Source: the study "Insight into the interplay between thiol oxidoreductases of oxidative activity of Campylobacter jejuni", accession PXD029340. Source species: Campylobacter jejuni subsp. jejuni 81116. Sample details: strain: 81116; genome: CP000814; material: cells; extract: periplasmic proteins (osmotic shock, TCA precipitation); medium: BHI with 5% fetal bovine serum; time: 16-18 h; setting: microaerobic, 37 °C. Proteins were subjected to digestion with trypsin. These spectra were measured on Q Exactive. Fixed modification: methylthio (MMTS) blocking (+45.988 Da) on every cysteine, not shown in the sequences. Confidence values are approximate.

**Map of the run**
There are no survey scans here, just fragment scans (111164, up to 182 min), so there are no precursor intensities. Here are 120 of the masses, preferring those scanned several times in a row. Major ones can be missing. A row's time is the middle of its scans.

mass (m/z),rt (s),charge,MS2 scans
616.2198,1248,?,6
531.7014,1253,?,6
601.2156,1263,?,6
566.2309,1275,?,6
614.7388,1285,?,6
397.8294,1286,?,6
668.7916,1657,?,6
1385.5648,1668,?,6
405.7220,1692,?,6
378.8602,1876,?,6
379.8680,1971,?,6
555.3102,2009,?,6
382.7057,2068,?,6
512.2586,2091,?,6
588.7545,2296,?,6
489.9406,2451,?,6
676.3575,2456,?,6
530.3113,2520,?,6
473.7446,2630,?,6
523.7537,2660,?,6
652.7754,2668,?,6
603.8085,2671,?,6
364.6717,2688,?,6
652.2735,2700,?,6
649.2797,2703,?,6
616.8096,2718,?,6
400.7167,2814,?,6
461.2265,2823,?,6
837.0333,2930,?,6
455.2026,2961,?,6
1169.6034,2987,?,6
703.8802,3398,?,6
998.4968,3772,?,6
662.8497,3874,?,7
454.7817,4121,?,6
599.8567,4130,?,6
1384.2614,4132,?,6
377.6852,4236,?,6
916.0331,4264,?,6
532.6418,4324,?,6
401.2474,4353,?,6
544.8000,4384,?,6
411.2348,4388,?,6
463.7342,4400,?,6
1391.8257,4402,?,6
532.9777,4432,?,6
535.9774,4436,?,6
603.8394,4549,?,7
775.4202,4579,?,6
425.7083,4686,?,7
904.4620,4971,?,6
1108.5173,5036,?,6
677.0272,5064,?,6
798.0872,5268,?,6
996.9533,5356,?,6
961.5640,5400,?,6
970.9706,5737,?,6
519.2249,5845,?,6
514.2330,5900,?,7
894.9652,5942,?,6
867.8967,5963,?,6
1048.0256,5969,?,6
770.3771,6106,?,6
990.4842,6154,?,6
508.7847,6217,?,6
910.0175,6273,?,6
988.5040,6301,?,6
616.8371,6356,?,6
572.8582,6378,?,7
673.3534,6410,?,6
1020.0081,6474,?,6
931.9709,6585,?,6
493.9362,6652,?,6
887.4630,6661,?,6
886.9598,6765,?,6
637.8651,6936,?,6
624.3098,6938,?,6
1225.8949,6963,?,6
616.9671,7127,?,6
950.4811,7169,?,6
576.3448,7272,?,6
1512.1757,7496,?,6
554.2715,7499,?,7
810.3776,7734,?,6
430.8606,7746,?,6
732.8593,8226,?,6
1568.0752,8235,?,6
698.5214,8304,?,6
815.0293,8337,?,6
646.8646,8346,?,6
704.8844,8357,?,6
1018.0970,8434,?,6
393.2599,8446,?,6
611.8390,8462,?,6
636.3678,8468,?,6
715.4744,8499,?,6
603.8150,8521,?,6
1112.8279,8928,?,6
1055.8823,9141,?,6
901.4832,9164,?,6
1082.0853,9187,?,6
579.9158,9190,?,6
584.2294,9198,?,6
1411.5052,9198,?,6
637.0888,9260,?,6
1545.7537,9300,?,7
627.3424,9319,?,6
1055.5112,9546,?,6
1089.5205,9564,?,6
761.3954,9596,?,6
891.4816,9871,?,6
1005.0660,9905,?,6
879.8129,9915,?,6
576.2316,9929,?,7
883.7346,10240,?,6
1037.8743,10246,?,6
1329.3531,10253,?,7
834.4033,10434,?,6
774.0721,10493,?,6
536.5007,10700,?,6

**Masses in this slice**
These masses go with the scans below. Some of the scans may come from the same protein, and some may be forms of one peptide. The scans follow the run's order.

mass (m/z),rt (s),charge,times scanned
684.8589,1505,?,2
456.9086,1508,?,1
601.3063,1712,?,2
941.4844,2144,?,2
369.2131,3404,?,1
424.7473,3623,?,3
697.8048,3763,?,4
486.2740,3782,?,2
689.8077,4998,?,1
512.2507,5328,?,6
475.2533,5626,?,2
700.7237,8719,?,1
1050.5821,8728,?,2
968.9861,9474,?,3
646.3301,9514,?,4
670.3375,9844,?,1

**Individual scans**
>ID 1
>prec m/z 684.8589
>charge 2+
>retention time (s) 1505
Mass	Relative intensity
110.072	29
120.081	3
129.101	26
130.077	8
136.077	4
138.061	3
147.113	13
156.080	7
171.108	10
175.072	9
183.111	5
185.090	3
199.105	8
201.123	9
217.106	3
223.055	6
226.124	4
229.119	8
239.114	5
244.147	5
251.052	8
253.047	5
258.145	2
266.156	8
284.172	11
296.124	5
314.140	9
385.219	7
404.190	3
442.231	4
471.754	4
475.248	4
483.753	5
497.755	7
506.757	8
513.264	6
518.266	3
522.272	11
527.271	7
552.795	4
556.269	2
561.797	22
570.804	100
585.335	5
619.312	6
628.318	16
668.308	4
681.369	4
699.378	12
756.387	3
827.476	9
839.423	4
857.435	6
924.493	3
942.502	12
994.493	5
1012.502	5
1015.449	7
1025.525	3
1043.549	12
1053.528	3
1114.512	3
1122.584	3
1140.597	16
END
Best hit: IDPTDKNSLTHK - 99%
Fragment matches: 147.11 (y1), 284.17 (y2), 385.22 (y3), 585.34 (y5), 699.38 (y6), 827.48 (y7), 942.50 (y8), 471.75 (y8²⁺), 1043.55 (y9), 522.27 (y9²⁺), 1140.60 (y10), 570.80 (y10²⁺), 628.32 (y11²⁺), 229.12 (b2), 129.10 (y1-H2O), 681.37 (y6-H2O), 924.49 (y8-H2O), 1122.58 (y10-H2O), 561.80 (y10-H2O²⁺), 619.31 (y11-H2O²⁺), 483.75 (b9-H2O²⁺), 201.12 (a2), 239.11 (TH internal), 442.23 (PTDK internal), 556.27 (PTDKN internal), 110.07 (immonium H)

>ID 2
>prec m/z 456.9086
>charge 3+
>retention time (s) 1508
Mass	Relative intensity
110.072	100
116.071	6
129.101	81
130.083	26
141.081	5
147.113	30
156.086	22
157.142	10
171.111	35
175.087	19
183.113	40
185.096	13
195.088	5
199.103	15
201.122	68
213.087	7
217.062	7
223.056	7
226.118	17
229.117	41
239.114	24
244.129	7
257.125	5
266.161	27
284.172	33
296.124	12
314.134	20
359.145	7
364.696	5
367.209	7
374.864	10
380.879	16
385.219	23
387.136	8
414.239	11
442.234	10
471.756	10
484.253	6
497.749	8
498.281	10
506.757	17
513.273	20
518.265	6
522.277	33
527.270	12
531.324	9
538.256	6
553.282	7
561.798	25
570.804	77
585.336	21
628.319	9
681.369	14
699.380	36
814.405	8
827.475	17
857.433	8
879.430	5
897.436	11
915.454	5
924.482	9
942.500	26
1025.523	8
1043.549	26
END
The same neutral mass as scan 1, in a different charge state and at about the same time. Recurring here: scan 1's y6, y7, y8, y8²⁺, y9, y9²⁺, y10²⁺ and y11²⁺.
Best hit: IDPTDKNSLTHK - 99%
Fragment matches: 147.11 (y1), 284.17 (y2), 385.22 (y3), 585.34 (y5), 699.38 (y6), 827.48 (y7), 414.24 (y7²⁺), 942.50 (y8), 471.76 (y8²⁺), 1043.55 (y9), 522.28 (y9²⁺), 570.80 (y10²⁺), 628.32 (y11²⁺), 229.12 (b2), 129.10 (y1-H2O), 266.16 (y2-H2O), 367.21 (y3-H2O), 681.37 (y6-H2O), 924.48 (y8-H2O), 513.27 (y9-H2O²⁺), 561.80 (y10-H2O²⁺), 201.12 (a2), 213.09 (DP internal), 239.11 (TH internal), 244.13 (DK internal), 296.12 (DPT-H2O internal), 314.13 (DPT internal), 110.07 (immonium H)

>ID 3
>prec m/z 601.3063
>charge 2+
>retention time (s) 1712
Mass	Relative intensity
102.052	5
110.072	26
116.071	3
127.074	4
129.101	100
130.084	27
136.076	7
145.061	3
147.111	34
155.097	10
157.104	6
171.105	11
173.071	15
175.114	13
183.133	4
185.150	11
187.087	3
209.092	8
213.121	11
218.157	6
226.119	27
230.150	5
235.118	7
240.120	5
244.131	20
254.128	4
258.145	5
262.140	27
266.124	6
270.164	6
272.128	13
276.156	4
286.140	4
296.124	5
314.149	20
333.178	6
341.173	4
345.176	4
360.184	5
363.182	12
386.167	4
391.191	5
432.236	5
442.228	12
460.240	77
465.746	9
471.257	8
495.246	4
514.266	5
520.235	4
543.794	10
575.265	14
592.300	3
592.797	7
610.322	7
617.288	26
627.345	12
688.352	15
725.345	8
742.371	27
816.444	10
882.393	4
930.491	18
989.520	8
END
Best hit: DGVNKIDPTDK - 99%
Fragment matches: 147.11 (y1), 262.14 (y2), 363.18 (y3), 460.24 (y4), 575.27 (y5), 688.35 (y6), 816.44 (y7), 930.49 (y8), 465.75 (y8²⁺), 543.79 (y10²⁺), 272.13 (b3), 386.17 (b4), 514.27 (b5), 627.35 (b6), 742.37 (b7), 129.10 (y1-H2O), 345.18 (y3-H2O), 442.23 (y4-H2O), 610.32 (b6-NH3), 725.35 (b7-NH3), 145.06 (a2), 244.13 (a3), 592.30 (precursor-H2O²⁺), 592.80 (precursor-NH3²⁺), 471.26 (NKID internal)

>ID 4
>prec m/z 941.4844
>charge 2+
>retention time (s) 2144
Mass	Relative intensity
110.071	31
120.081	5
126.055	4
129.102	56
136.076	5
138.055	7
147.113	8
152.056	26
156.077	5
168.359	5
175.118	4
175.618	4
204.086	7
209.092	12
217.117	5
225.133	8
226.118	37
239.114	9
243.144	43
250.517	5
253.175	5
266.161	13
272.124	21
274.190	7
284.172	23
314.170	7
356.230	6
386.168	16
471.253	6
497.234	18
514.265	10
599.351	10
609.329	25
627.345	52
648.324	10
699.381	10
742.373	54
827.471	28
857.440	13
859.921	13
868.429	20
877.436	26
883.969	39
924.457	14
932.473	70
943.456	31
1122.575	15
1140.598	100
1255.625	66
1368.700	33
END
Against scan 2, this peptide measures about 513.25 Da heavier. The peaks in common include scan 2's y1, y2, y6 and y7. Moved by the same mass: scan 2's b2 to 742.37 (b7 here).
Best hit: DGVNKIDPTDKNSLTHK - 99%
Fragment matches: 147.11 (y1), 284.17 (y2), 699.38 (y6), 827.47 (y7), 1140.60 (y10), 1255.63 (y11), 1368.70 (y12), 883.97 (y16²⁺), 272.12 (b3), 386.17 (b4), 514.27 (b5), 627.35 (b6), 742.37 (b7), 868.43 (b16²⁺), 129.10 (y1-H2O), 266.16 (y2-H2O), 1122.58 (y10-H2O), 497.23 (b5-NH3), 609.33 (b6-H2O), 859.92 (b16-NH3²⁺), 599.35 (a6), 932.47 (precursor-H2O²⁺), 239.11 (TH internal), 243.14 (NK internal), 356.23 (NKI internal), 471.25 (NKID internal), 110.07 (immonium H)

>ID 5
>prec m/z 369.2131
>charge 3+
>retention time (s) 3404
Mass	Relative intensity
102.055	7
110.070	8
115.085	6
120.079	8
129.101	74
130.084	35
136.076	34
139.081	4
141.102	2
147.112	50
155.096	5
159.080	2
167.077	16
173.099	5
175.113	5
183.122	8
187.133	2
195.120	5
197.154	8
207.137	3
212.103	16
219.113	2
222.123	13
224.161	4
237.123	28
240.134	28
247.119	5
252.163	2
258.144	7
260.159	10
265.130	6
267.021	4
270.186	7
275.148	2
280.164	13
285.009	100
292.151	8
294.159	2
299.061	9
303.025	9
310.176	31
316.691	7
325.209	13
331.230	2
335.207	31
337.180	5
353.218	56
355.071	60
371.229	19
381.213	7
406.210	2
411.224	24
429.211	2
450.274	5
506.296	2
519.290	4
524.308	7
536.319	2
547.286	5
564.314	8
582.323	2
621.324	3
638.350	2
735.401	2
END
Best hit: EKLPNLTYK - 99%
Fragment matches: 147.11 (y1), 310.18 (y2), 411.22 (y3), 524.31 (y4), 638.35 (y5), 735.40 (y6), 258.14 (b2), 371.23 (b3), 582.32 (b5), 129.10 (y1-H2O), 130.08 (y1-NH3), 506.30 (y4-H2O), 621.32 (y5-NH3), 240.13 (b2-H2O), 353.22 (b3-H2O), 450.27 (b4-H2O), 564.31 (b5-H2O), 102.06 (a1), 136.08 (immonium Y)

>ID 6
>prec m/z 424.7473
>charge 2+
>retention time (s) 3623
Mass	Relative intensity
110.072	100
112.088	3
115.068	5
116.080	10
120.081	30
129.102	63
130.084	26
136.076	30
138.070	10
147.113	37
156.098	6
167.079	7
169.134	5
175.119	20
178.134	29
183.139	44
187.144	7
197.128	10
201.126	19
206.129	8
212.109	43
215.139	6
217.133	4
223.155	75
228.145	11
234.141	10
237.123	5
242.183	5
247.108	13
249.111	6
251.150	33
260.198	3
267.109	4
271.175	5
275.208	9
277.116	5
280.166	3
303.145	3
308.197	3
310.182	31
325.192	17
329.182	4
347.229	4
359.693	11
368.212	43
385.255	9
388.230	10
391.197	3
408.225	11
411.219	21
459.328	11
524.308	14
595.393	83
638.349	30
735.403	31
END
Against scan 5, this peptide measures about 257.14 Da lighter. The peaks in common include that scan's y1, y2, y3, y4, y5 and y6. Shifted by that mass: scan 5's b5 to 325.19 (b3 here).
Best hit: LPNLTYK - 99%
Fragment matches: 147.11 (y1), 310.18 (y2), 411.22 (y3), 524.31 (y4), 638.35 (y5), 735.40 (y6), 368.21 (y6²⁺), 325.19 (b3), 129.10 (y1-H2O), 359.69 (y6-NH3²⁺), 329.18 (NLT internal), 136.08 (immonium Y)

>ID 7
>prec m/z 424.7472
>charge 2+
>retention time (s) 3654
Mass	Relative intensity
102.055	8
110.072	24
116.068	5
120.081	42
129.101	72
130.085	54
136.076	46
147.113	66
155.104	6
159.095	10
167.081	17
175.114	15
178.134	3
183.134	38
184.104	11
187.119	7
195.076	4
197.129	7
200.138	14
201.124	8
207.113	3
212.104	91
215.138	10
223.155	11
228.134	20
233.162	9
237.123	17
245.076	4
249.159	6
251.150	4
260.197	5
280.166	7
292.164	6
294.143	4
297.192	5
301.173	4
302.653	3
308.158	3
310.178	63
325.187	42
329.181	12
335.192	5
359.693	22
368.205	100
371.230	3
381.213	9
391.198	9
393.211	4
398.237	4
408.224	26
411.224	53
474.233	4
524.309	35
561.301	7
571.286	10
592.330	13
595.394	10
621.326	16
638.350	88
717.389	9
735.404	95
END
Same precursor as scan 6. The peaks in common include scan 6's b3, y1, y2, y3, y4, y5, y6 and y6²⁺.
Best hit: LPNLTYK - 99%
Fragment matches: 147.11 (y1), 310.18 (y2), 411.22 (y3), 524.31 (y4), 638.35 (y5), 735.40 (y6), 368.21 (y6²⁺), 325.19 (b3), 129.10 (y1-H2O), 130.09 (y1-NH3), 292.16 (y2-H2O), 393.21 (y3-H2O), 621.33 (y5-NH3), 717.39 (y6-H2O), 359.69 (y6-NH3²⁺), 308.16 (b3-NH3), 297.19 (a3), 197.13 (LT-H2O internal), 200.14 (NL-CO internal), 212.10 (PN internal), 215.14 (LT internal), 228.13 (NL internal), 329.18 (NLT internal), 136.08 (immonium Y)

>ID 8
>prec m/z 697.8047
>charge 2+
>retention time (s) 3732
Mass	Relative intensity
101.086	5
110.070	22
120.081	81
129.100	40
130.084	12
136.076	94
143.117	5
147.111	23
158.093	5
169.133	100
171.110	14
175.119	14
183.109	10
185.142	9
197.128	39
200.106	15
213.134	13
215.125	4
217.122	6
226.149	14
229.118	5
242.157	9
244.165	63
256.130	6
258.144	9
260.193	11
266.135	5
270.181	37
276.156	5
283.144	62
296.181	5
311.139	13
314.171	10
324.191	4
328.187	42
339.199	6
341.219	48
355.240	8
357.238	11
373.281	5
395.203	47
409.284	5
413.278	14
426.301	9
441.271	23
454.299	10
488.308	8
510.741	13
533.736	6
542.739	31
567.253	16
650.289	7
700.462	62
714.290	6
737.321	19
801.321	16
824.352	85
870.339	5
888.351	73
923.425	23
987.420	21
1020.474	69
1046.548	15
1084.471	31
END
Best hit: FYPVSSM[Oxidation]GDYGR - 99%
Fragment matches: 175.12 (y1), 395.20 (y3), 567.25 (y5), 714.29 (y6), 801.32 (y7), 888.35 (y8), 987.42 (y9), 1084.47 (y10), 542.74 (y10²⁺), 311.14 (b2), 158.09 (y1-NH3), 650.29 (y6-CH4SO), 737.32 (y7-CH4SO), 824.35 (y8-CH4SO), 870.34 (y8-H2O), 923.43 (y9-CH4SO), 1020.47 (y10-CH4SO), 510.74 (y10-CH4SO²⁺), 533.74 (y10-H2O²⁺), 283.14 (a2), 120.08 (immonium F), 136.08 (immonium Y)

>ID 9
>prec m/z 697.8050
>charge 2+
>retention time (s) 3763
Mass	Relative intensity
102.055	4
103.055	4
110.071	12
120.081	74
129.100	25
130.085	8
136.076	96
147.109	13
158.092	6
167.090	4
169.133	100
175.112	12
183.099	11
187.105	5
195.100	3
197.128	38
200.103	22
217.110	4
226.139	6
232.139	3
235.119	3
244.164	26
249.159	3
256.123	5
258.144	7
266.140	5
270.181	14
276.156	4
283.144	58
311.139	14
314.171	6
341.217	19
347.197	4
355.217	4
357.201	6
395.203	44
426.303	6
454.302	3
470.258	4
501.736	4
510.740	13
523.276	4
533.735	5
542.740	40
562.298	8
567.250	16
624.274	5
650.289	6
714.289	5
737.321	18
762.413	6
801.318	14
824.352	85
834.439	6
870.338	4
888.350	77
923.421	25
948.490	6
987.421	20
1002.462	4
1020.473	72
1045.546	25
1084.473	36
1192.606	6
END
The same precursor as scan 8. The peaks in common include scan 8's y3, y5, y6, y7, y8, y9, y10 and y10²⁺.
Best hit: FYPVSSM[Oxidation]GDYGR - 99%
Fragment matches: 232.14 (y2), 395.20 (y3), 567.25 (y5), 714.29 (y6), 801.32 (y7), 888.35 (y8), 987.42 (y9), 1084.47 (y10), 542.74 (y10²⁺), 624.27 (y11²⁺), 311.14 (b2), 158.09 (y1-NH3), 650.29 (y6-CH4SO), 737.32 (y7-CH4SO), 824.35 (y8-CH4SO), 870.34 (y8-H2O), 923.42 (y9-CH4SO), 1020.47 (y10-CH4SO), 510.74 (y10-CH4SO²⁺), 533.74 (y10-H2O²⁺), 283.14 (a2), 169.13 (PV-CO internal), 197.13 (PV internal), 120.08 (immonium F), 136.08 (immonium Y)

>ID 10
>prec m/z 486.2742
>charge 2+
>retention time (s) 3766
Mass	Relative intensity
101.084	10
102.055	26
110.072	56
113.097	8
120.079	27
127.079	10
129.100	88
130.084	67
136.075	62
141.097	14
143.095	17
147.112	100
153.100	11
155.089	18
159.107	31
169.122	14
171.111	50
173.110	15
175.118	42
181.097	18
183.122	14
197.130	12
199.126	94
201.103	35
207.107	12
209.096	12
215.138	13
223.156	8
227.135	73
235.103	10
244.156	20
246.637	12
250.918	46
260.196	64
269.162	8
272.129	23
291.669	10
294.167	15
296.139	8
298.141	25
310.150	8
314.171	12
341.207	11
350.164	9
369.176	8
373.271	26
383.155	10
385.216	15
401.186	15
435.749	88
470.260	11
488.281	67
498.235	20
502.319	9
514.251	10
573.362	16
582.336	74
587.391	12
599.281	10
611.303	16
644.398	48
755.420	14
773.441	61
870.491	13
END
Best hit: TPEAAELLK - 99%
Fragment matches: 147.11 (y1), 260.20 (y2), 502.32 (y4), 573.36 (y5), 644.40 (y6), 773.44 (y7), 870.49 (y8), 435.75 (y8²⁺), 130.08 (y1-NH3), 755.42 (y7-H2O), 181.10 (b2-H2O), 171.11 (a2), 298.14 (PEA internal), 314.17 (AEL internal), 369.18 (PEAA internal), 611.30 (PEAAEL internal), 102.06 (immonium E)

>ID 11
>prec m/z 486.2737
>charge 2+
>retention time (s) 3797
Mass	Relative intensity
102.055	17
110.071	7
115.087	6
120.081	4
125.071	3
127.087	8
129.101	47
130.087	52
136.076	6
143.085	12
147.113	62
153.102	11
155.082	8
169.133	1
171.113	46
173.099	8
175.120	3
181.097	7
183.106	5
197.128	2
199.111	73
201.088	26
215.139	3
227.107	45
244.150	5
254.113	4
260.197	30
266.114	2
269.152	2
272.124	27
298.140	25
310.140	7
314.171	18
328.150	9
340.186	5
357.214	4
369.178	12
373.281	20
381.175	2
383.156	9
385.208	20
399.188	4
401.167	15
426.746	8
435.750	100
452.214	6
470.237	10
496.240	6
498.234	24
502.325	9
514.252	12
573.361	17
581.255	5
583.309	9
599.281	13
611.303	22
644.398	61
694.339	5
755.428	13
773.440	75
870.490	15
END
Same precursor as scan 10. The peaks in common include that scan's y1, y2, y4, y5, y6, y7, y8 and y8²⁺.
Best hit: TPEAAELLK - 99%
Fragment matches: 147.11 (y1), 260.20 (y2), 373.28 (y3), 502.33 (y4), 573.36 (y5), 644.40 (y6), 773.44 (y7), 870.49 (y8), 435.75 (y8²⁺), 328.15 (b3), 399.19 (b4), 129.10 (y1-H2O), 130.09 (y1-NH3), 755.43 (y7-H2O), 426.75 (y8-H2O²⁺), 181.10 (b2-H2O), 310.14 (b3-H2O), 381.18 (b4-H2O), 452.21 (b5-H2O), 581.26 (b6-H2O), 694.34 (b7-H2O), 171.11 (a2), 201.09 (EA internal), 254.11 (EAA-H2O internal), 272.12 (EAA internal), 298.14 (PEA internal), 314.17 (AEL internal), 369.18 (PEAA internal), 385.21 (AAEL internal), 401.17 (EAAE internal), 611.30 (PEAAEL internal), 102.06 (immonium E)

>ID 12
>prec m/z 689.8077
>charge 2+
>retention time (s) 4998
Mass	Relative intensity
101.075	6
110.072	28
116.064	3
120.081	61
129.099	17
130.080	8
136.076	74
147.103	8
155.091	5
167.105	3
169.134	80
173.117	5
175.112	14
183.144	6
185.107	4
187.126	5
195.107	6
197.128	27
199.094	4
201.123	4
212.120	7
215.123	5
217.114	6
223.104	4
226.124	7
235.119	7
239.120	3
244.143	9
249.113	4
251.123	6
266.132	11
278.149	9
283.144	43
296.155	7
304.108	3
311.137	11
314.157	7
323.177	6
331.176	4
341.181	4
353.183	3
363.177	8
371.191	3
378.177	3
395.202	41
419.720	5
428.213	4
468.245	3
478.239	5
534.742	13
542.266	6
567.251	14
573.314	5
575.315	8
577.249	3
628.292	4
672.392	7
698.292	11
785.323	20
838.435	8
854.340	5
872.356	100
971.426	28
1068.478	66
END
Compared with scan 8, the neutral mass is about 15.99 Da lighter. Recurring here: that scan's b2, y3 and y5. Moved by the same mass: scan 8's y6 to 698.29, y7 to 785.32, y8 to 872.36, y9 to 971.43, y10 to 1068.48.
Best hit: FYPVSSMGDYGR - 99%
Fragment matches: 395.20 (y3), 567.25 (y5), 698.29 (y6), 785.32 (y7), 872.36 (y8), 971.43 (y9), 1068.48 (y10), 534.74 (y10²⁺), 311.14 (b2), 378.18 (y3-NH3), 854.34 (y8-H2O), 283.14 (a2), 169.13 (PV-CO internal), 197.13 (PV internal), 371.19 (PVSS internal), 120.08 (immonium F), 136.08 (immonium Y)

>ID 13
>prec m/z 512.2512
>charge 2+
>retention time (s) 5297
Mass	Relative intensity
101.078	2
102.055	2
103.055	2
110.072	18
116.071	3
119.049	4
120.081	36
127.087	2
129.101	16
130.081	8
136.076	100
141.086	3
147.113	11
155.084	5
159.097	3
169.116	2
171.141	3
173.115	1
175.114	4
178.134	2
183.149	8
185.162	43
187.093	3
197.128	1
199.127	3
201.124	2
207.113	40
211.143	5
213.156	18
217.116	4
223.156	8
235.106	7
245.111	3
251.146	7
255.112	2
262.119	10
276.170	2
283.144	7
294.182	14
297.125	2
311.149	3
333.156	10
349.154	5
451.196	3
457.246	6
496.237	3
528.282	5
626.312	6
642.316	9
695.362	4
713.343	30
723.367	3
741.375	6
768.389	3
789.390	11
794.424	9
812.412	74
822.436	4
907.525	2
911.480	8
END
Best hit: AYFNAYFK - 99%
Fragment matches: 147.11 (y1), 294.18 (y2), 457.25 (y3), 528.28 (y4), 642.32 (y5), 789.39 (y6), 235.11 (b2), 129.10 (y1-H2O), 276.17 (y2-H2O), 207.11 (a2), 333.16 (FNA internal), 120.08 (immonium F), 136.08 (immonium Y)

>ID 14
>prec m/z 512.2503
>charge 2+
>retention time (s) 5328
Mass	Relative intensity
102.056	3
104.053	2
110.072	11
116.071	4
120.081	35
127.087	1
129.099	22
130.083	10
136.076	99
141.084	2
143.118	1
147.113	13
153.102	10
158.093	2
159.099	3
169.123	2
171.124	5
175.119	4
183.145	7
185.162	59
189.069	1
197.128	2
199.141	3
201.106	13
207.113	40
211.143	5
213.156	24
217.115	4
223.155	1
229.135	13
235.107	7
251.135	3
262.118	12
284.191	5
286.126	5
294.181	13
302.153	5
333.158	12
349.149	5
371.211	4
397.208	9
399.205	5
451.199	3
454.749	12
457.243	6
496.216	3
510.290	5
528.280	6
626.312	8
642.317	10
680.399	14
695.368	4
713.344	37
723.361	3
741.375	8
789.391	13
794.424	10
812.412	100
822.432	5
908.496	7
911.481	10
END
The same precursor as scan 13. Shared peaks include scan 13's b2, y1, y2, y3, y4, y5 and y6.
Best hit: AYFNAYFK - 99%
Fragment matches: 147.11 (y1), 294.18 (y2), 457.24 (y3), 528.28 (y4), 642.32 (y5), 789.39 (y6), 235.11 (b2), 496.22 (b4), 207.11 (a2), 349.15 (NAY internal), 120.08 (immonium F), 136.08 (immonium Y)

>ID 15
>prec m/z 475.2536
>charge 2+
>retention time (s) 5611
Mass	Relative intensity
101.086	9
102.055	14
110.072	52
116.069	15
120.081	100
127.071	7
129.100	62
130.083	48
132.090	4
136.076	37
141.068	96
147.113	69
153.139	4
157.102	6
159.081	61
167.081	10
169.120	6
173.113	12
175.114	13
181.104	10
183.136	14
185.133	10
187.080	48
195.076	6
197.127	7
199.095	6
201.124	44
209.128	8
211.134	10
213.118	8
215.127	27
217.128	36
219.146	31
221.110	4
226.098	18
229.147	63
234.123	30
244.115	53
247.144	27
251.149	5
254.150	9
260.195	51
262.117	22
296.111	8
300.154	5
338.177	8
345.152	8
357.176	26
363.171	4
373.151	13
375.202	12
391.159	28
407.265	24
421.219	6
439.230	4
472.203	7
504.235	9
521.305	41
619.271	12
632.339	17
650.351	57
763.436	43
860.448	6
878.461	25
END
Best hit: ADLENFLK - 99%
Fragment matches: 147.11 (y1), 260.20 (y2), 407.27 (y3), 521.31 (y4), 650.35 (y5), 763.44 (y6), 878.46 (y7), 300.15 (b3), 632.34 (y5-H2O), 860.45 (y7-H2O), 357.18 (LEN internal), 373.15 (ENF-H2O internal), 375.20 (NFL internal), 391.16 (ENF internal), 472.20 (DLEN internal), 102.06 (immonium E), 120.08 (immonium F)

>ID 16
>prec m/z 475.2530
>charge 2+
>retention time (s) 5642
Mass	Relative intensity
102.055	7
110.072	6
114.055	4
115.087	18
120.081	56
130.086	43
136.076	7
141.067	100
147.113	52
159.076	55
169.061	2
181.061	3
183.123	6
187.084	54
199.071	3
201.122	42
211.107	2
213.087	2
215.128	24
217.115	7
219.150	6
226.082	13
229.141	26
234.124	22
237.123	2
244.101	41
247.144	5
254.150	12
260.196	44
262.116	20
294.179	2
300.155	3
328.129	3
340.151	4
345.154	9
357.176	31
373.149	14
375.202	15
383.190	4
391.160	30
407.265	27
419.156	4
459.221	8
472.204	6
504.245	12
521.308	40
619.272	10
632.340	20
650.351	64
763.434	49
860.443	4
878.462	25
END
Same precursor as scan 15. Shared peaks include that scan's b3, y1, y2, y3, y4, y5, y6 and y7.
Best hit: ADLENFLK - 99%
Fragment matches: 147.11 (y1), 260.20 (y2), 407.27 (y3), 521.31 (y4), 650.35 (y5), 763.43 (y6), 878.46 (y7), 300.16 (b3), 130.09 (y1-NH3), 632.34 (y5-H2O), 860.44 (y7-H2O), 169.06 (b2-H2O), 159.08 (a2), 234.12 (NF-CO internal), 262.12 (NF internal), 357.18 (LEN internal), 373.15 (ENF-H2O internal), 375.20 (NFL internal), 391.16 (ENF internal), 472.20 (DLEN internal), 504.25 (LENF internal), 102.06 (immonium E), 120.08 (immonium F)

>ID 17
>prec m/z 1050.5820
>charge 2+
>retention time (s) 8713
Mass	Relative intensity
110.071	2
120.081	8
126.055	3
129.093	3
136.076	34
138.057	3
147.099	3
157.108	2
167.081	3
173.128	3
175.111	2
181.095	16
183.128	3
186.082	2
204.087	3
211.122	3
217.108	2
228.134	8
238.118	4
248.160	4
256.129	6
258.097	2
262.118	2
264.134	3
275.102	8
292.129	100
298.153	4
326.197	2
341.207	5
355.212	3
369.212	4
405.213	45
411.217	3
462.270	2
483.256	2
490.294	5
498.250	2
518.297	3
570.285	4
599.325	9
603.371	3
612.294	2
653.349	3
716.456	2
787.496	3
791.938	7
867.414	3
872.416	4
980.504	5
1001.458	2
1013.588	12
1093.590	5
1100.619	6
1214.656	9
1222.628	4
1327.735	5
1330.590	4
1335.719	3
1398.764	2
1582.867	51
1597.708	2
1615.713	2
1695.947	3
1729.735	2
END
Best hit: YQIIPSAINSPEALIEITK - 99%
Fragment matches: 248.16 (y2), 603.37 (y5), 716.46 (y6), 787.50 (y7), 1013.59 (y9), 1100.62 (y10), 1214.66 (y11), 1327.74 (y12), 1582.87 (y15), 791.94 (y15²⁺), 1695.95 (y16), 292.13 (b2), 405.21 (b3), 518.30 (b4), 599.33 (y11-NH3²⁺), 275.10 (b2-NH3), 264.13 (a2), 238.12 (PSA-H2O internal), 256.13 (PSA internal), 369.21 (IPSA internal), 483.26 (PSAIN internal), 570.29 (PSAINS internal), 653.35 (PEALIE internal), 136.08 (immonium Y)
Apparently also in the isolation window: LNFSAFYSYVNLDQGVNTNESADHSTVR (3+), giving 228.13 (b2), 462.27 (y4), 872.42 (y8), 1001.46 (y9), 1330.59 (y12)

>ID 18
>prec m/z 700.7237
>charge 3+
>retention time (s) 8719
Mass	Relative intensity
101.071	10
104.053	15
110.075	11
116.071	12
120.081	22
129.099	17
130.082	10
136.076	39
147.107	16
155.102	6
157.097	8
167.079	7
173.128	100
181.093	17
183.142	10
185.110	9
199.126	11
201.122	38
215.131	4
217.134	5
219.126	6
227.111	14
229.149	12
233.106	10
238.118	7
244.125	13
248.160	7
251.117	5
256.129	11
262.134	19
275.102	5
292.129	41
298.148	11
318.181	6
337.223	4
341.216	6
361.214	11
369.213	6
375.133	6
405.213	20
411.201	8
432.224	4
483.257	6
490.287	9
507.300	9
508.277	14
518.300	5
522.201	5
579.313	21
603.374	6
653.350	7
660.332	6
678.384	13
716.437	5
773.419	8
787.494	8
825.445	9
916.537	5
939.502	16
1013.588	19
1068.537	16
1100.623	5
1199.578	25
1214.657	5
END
Same neutral mass as scan 17, at another charge and at about the same time. The peaks in common include that scan's b3, b4, y2, y5, y7, y9, y10 and y11.
Best hit: YQIIPSAINSPEALIEITK - 99%
Fragment matches: 248.16 (y2), 490.29 (y4), 603.37 (y5), 787.49 (y7), 916.54 (y8), 1013.59 (y9), 507.30 (y9²⁺), 1100.62 (y10), 1214.66 (y11), 292.13 (b2), 405.21 (b3), 518.30 (b4), 773.42 (b7), 116.07 (y2-NH3²⁺), 275.10 (b2-NH3), 238.12 (PSA-H2O internal), 256.13 (PSA internal), 369.21 (IPSA internal), 483.26 (PSAIN internal), 653.35 (PEALIE internal), 101.07 (immonium Q), 136.08 (immonium Y)
Apparently also in the isolation window: TVMENFVAFVDK (2+), giving 201.12 (b2), 508.28 (y4), 579.31 (y5), 678.38 (y6), 1068.54 (y9), 1199.58 (y10)

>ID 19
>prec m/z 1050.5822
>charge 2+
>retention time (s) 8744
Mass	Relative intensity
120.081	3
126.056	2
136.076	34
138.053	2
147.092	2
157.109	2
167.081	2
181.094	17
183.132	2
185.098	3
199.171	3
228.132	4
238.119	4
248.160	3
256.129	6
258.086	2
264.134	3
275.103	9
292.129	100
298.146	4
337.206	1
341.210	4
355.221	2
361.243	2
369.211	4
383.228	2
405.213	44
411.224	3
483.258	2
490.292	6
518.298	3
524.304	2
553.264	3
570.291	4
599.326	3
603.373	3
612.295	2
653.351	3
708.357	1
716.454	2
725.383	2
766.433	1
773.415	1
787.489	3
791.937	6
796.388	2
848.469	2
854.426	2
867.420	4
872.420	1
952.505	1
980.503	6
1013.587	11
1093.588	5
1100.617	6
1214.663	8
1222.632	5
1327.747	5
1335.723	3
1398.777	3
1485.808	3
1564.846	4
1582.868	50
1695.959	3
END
The same precursor as scan 17. Recurring here: scan 17's y7, y9, y10, y11, y12, y15, y15²⁺ and y16.
Best hit: YQIIPSAINSPEALIEITK - 99%
Fragment matches: 248.16 (y2), 361.24 (y3), 490.29 (y4), 603.37 (y5), 716.45 (y6), 787.49 (y7), 1013.59 (y9), 1100.62 (y10), 1214.66 (y11), 1327.75 (y12), 1398.78 (y13), 1485.81 (y14), 1582.87 (y15), 791.94 (y15²⁺), 1695.96 (y16), 848.47 (y16²⁺), 292.13 (b2), 405.21 (b3), 518.30 (b4), 773.42 (b7), 599.33 (y11-NH3²⁺), 1564.85 (y15-H2O), 275.10 (b2-NH3), 264.13 (a2), 228.13 (IN internal), 238.12 (PSA-H2O internal), 256.13 (PSA internal), 369.21 (IPSA internal), 411.22 (PEAL internal), 483.26 (PSAIN internal), 524.30 (PEALI internal), 570.29 (PSAINS internal), 653.35 (PEALIE internal), 136.08 (immonium Y)

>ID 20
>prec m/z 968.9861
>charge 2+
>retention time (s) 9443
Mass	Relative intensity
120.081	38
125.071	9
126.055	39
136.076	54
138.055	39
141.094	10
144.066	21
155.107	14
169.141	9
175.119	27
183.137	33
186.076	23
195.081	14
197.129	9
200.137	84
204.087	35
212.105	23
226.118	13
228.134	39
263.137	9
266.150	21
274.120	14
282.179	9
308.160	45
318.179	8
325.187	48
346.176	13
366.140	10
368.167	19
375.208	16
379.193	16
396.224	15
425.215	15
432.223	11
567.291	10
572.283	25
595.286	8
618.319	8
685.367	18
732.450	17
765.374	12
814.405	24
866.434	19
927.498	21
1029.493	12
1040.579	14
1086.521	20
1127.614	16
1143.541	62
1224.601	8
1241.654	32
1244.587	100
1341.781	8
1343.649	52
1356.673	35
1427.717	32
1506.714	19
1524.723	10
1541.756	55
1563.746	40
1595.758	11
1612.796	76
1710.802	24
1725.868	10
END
Best hit: NPIANADNSLIEIFSYR - 99%
Fragment matches: 175.12 (y1), 425.22 (y3), 572.28 (y4), 685.37 (y5), 814.41 (y6), 927.50 (y7), 1040.58 (y8), 1127.61 (y9), 1241.65 (y10), 1356.67 (y11), 1427.72 (y12), 1541.76 (y13), 1612.80 (y14), 1725.87 (y15), 212.11 (b2), 325.19 (b3), 396.22 (b4), 1524.72 (y13-NH3), 1595.76 (y14-NH3), 308.16 (b3-NH3), 379.19 (b4-NH3), 282.18 (PIA internal), 120.08 (immonium F), 136.08 (immonium Y)
Apparently also in the isolation window: NIFGYVTGGYTFNETVR (2+), giving 228.13 (b2), 432.22 (b4), 595.29 (b5), 618.32 (y5), 866.43 (y7), 1086.52 (y9), 1143.54 (y10), 1244.59 (y11), 1506.71 (y13), 1563.75 (y14), 1710.80 (y15)

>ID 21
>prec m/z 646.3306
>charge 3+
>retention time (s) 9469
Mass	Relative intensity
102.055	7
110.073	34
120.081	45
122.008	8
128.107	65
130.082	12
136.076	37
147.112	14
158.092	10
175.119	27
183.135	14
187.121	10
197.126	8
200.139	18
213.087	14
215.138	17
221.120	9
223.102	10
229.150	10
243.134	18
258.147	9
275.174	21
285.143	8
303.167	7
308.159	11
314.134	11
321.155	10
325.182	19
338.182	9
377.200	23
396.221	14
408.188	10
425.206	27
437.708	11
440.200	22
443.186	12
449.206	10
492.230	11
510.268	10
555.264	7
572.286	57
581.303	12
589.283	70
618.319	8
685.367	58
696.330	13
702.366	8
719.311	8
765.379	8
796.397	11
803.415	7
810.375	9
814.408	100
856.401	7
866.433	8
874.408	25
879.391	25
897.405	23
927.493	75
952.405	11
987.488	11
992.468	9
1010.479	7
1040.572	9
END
Same neutral mass as scan 20, in a different charge state and at about the same time. Shared peaks include that scan's b3, b4, y1, y4, y5, y6, y7 and y8.
Best hit: NPIANADNSLIEIFSYR - 99%
Fragment matches: 175.12 (y1), 338.18 (y2), 572.29 (y4), 685.37 (y5), 814.41 (y6), 927.49 (y7), 1040.57 (y8), 325.18 (b3), 396.22 (b4), 510.27 (b5), 581.30 (b6), 696.33 (b7), 810.38 (b8), 897.41 (b9), 1010.48 (b10), 158.09 (y1-NH3), 321.16 (y2-NH3), 408.19 (y3-NH3), 796.40 (y6-H2O), 308.16 (b3-NH3), 879.39 (b9-H2O), 992.47 (b10-H2O), 215.14 (IE-CO internal), 243.13 (IE internal), 102.06 (immonium E), 120.08 (immonium F), 136.08 (immonium Y)

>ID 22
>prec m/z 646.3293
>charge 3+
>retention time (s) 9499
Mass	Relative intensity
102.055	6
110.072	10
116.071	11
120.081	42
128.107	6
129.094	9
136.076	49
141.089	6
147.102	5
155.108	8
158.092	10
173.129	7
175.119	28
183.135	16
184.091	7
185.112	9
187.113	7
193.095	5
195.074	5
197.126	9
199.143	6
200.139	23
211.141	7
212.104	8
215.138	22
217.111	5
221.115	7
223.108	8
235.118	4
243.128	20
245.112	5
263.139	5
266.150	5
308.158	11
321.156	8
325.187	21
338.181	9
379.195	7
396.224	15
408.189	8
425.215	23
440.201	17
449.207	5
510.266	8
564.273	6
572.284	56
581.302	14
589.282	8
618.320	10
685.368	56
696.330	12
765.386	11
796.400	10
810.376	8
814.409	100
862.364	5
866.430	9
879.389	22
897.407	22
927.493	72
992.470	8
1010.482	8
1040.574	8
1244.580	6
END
Same precursor as scan 21. Recurring here: scan 21's b10, y1, y2, y4, y5, y6, y7 and y8.
Best hit: NPIANADNSLIEIFSYR - 99%
Fragment matches: 175.12 (y1), 338.18 (y2), 425.22 (y3), 572.28 (y4), 685.37 (y5), 814.41 (y6), 927.49 (y7), 1040.57 (y8), 212.10 (b2), 325.19 (b3), 396.22 (b4), 510.27 (b5), 581.30 (b6), 696.33 (b7), 810.38 (b8), 897.41 (b9), 1010.48 (b10), 158.09 (y1-NH3), 321.16 (y2-NH3), 408.19 (y3-NH3), 796.40 (y6-H2O), 195.07 (b2-NH3), 308.16 (b3-NH3), 379.20 (b4-NH3), 564.27 (b6-NH3), 879.39 (b9-H2O), 992.47 (b10-H2O), 102.06 (immonium E), 120.08 (immonium F), 136.08 (immonium Y)

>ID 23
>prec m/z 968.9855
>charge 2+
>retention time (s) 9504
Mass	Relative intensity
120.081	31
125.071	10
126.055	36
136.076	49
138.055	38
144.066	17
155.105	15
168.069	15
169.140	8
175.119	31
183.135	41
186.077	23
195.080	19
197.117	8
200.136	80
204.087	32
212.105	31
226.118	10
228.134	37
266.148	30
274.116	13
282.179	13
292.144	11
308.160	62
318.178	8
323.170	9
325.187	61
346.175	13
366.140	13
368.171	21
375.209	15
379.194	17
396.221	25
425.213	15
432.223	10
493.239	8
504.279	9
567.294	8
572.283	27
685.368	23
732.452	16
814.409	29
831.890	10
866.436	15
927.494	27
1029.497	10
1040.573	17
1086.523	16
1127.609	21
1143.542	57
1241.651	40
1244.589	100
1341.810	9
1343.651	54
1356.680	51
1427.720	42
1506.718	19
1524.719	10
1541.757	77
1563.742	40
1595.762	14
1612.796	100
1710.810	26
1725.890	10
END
Same precursor as scan 20. Recurring here: scan 20's y8, y9, y10, y11, y12, y13, y14 and y15.
Best hit: NPIANADNSLIEIFSYR - 90%
Fragment matches: 175.12 (y1), 425.21 (y3), 572.28 (y4), 685.37 (y5), 814.41 (y6), 927.49 (y7), 1040.57 (y8), 1127.61 (y9), 1241.65 (y10), 1356.68 (y11), 1427.72 (y12), 1541.76 (y13), 1612.80 (y14), 1725.89 (y15), 212.11 (b2), 325.19 (b3), 396.22 (b4), 1524.72 (y13-NH3), 1595.76 (y14-NH3), 308.16 (b3-NH3), 379.19 (b4-NH3), 493.24 (b5-NH3), 282.18 (PIA internal), 120.08 (immonium F), 136.08 (immonium Y)
Apparently also in the isolation window: NIFGYVTGGYTFNETVR (2+), giving 228.13 (b2), 432.22 (b4), 504.28 (y4), 866.44 (y7), 1029.50 (y8), 1086.52 (y9), 1143.54 (y10), 1244.59 (y11), 1343.65 (y12), 1506.72 (y13), 1563.74 (y14), 1710.81 (y15)

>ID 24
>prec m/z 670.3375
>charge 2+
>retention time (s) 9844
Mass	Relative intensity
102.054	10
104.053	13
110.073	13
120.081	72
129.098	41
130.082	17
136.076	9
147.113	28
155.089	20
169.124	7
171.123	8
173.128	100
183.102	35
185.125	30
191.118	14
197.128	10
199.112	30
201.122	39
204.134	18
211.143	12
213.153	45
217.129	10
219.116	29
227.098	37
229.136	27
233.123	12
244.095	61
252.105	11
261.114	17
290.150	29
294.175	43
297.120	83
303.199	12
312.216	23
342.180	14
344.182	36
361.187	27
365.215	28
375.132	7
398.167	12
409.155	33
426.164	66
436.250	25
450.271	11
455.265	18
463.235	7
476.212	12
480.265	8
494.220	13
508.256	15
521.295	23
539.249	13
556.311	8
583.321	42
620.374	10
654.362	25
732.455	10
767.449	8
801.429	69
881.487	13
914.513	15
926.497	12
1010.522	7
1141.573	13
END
Best hit: [Gln->pyro-Glu]-QANEIFAFAAFK - 99%
Fragment matches: 147.11 (y1), 365.22 (y3), 436.25 (y4), 583.32 (y5), 654.36 (y6), 801.43 (y7), 914.51 (y8), 297.12 (b3), 426.16 (b4), 539.25 (b5), 398.17 (a4), 290.15 (AFA internal), 361.19 (AFAA internal), 102.05 (immonium E), 120.08 (immonium F)

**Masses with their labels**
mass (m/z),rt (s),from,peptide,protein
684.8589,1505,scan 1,IDPTDKNSLTHK,Thiol:disulfide interchange protein DsbA/DsbL (A0A5T1B3X7)
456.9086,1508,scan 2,IDPTDKNSLTHK,Thiol:disulfide interchange protein DsbA/DsbL (A0A5T1B3X7)
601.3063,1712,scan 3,DGVNKIDPTDK,Thiol:disulfide interchange protein DsbA/DsbL (A0A5T1B3X7)
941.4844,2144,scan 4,DGVNKIDPTDKNSLTHK,Thiol:disulfide interchange protein DsbA/DsbL (A0A5T1B3X7)
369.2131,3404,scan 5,EKLPNLTYK,Thiol:disulfide interchange protein DsbA/DsbL (A0A5T1B3X7)
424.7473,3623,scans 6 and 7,LPNLTYK,Thiol:disulfide interchange protein DsbA/DsbL (A0A5T1B3X7)
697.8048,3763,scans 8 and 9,FYPVSSM[Oxidation]GDYGR,Thiol:disulfide interchange protein DsbA/DsbL (A0A5T1B3X7)
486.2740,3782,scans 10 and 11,TPEAAELLK,Thiol:disulfide interchange protein DsbA/DsbL (A0A5T1B3X7)
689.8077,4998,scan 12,FYPVSSMGDYGR,Thiol:disulfide interchange protein DsbA/DsbL (A0A5T1B3X7)
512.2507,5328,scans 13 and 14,AYFNAYFK,Thiol:disulfide interchange protein DsbA/DsbL (A0A5T1B3X7)
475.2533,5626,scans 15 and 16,ADLENFLK,Thiol:disulfide interchange protein DsbA/DsbL (A0A5T1B3X7)
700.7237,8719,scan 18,YQIIPSAINSPEALIEITK,Thiol:disulfide interchange protein DsbA/DsbL (A0A5T1B3X7)
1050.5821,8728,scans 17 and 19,YQIIPSAINSPEALIEITK,Thiol:disulfide interchange protein DsbA/DsbL (A0A5T1B3X7)
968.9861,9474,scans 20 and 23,NPIANADNSLIEIFSYR,Thiol:disulfide interchange protein DsbA/DsbL (A0A5T1B3X7)
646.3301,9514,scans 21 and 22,NPIANADNSLIEIFSYR,Thiol:disulfide interchange protein DsbA/DsbL (A0A5T1B3X7)
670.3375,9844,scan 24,[Gln->pyro-Glu]-QANEIFAFAAFK,Thiol:disulfide interchange protein DsbA/DsbL (A0A5T1B3X7)

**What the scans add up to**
- Scans 1, 2, 3, 4, 5, 6, 7, 8, 9, 10, 11, 12, 13, 14, 15, 16, 17, 18, 19, 20, 21, 22, 23 and 24: 12 peptides of Thiol:disulfide interchange protein DsbA/DsbL (CNS02_08765, A0A5T1B3X7). These scans cover residues 36-52, 70-119, 123-130, 157-173 and 196-214 of its 220 residues.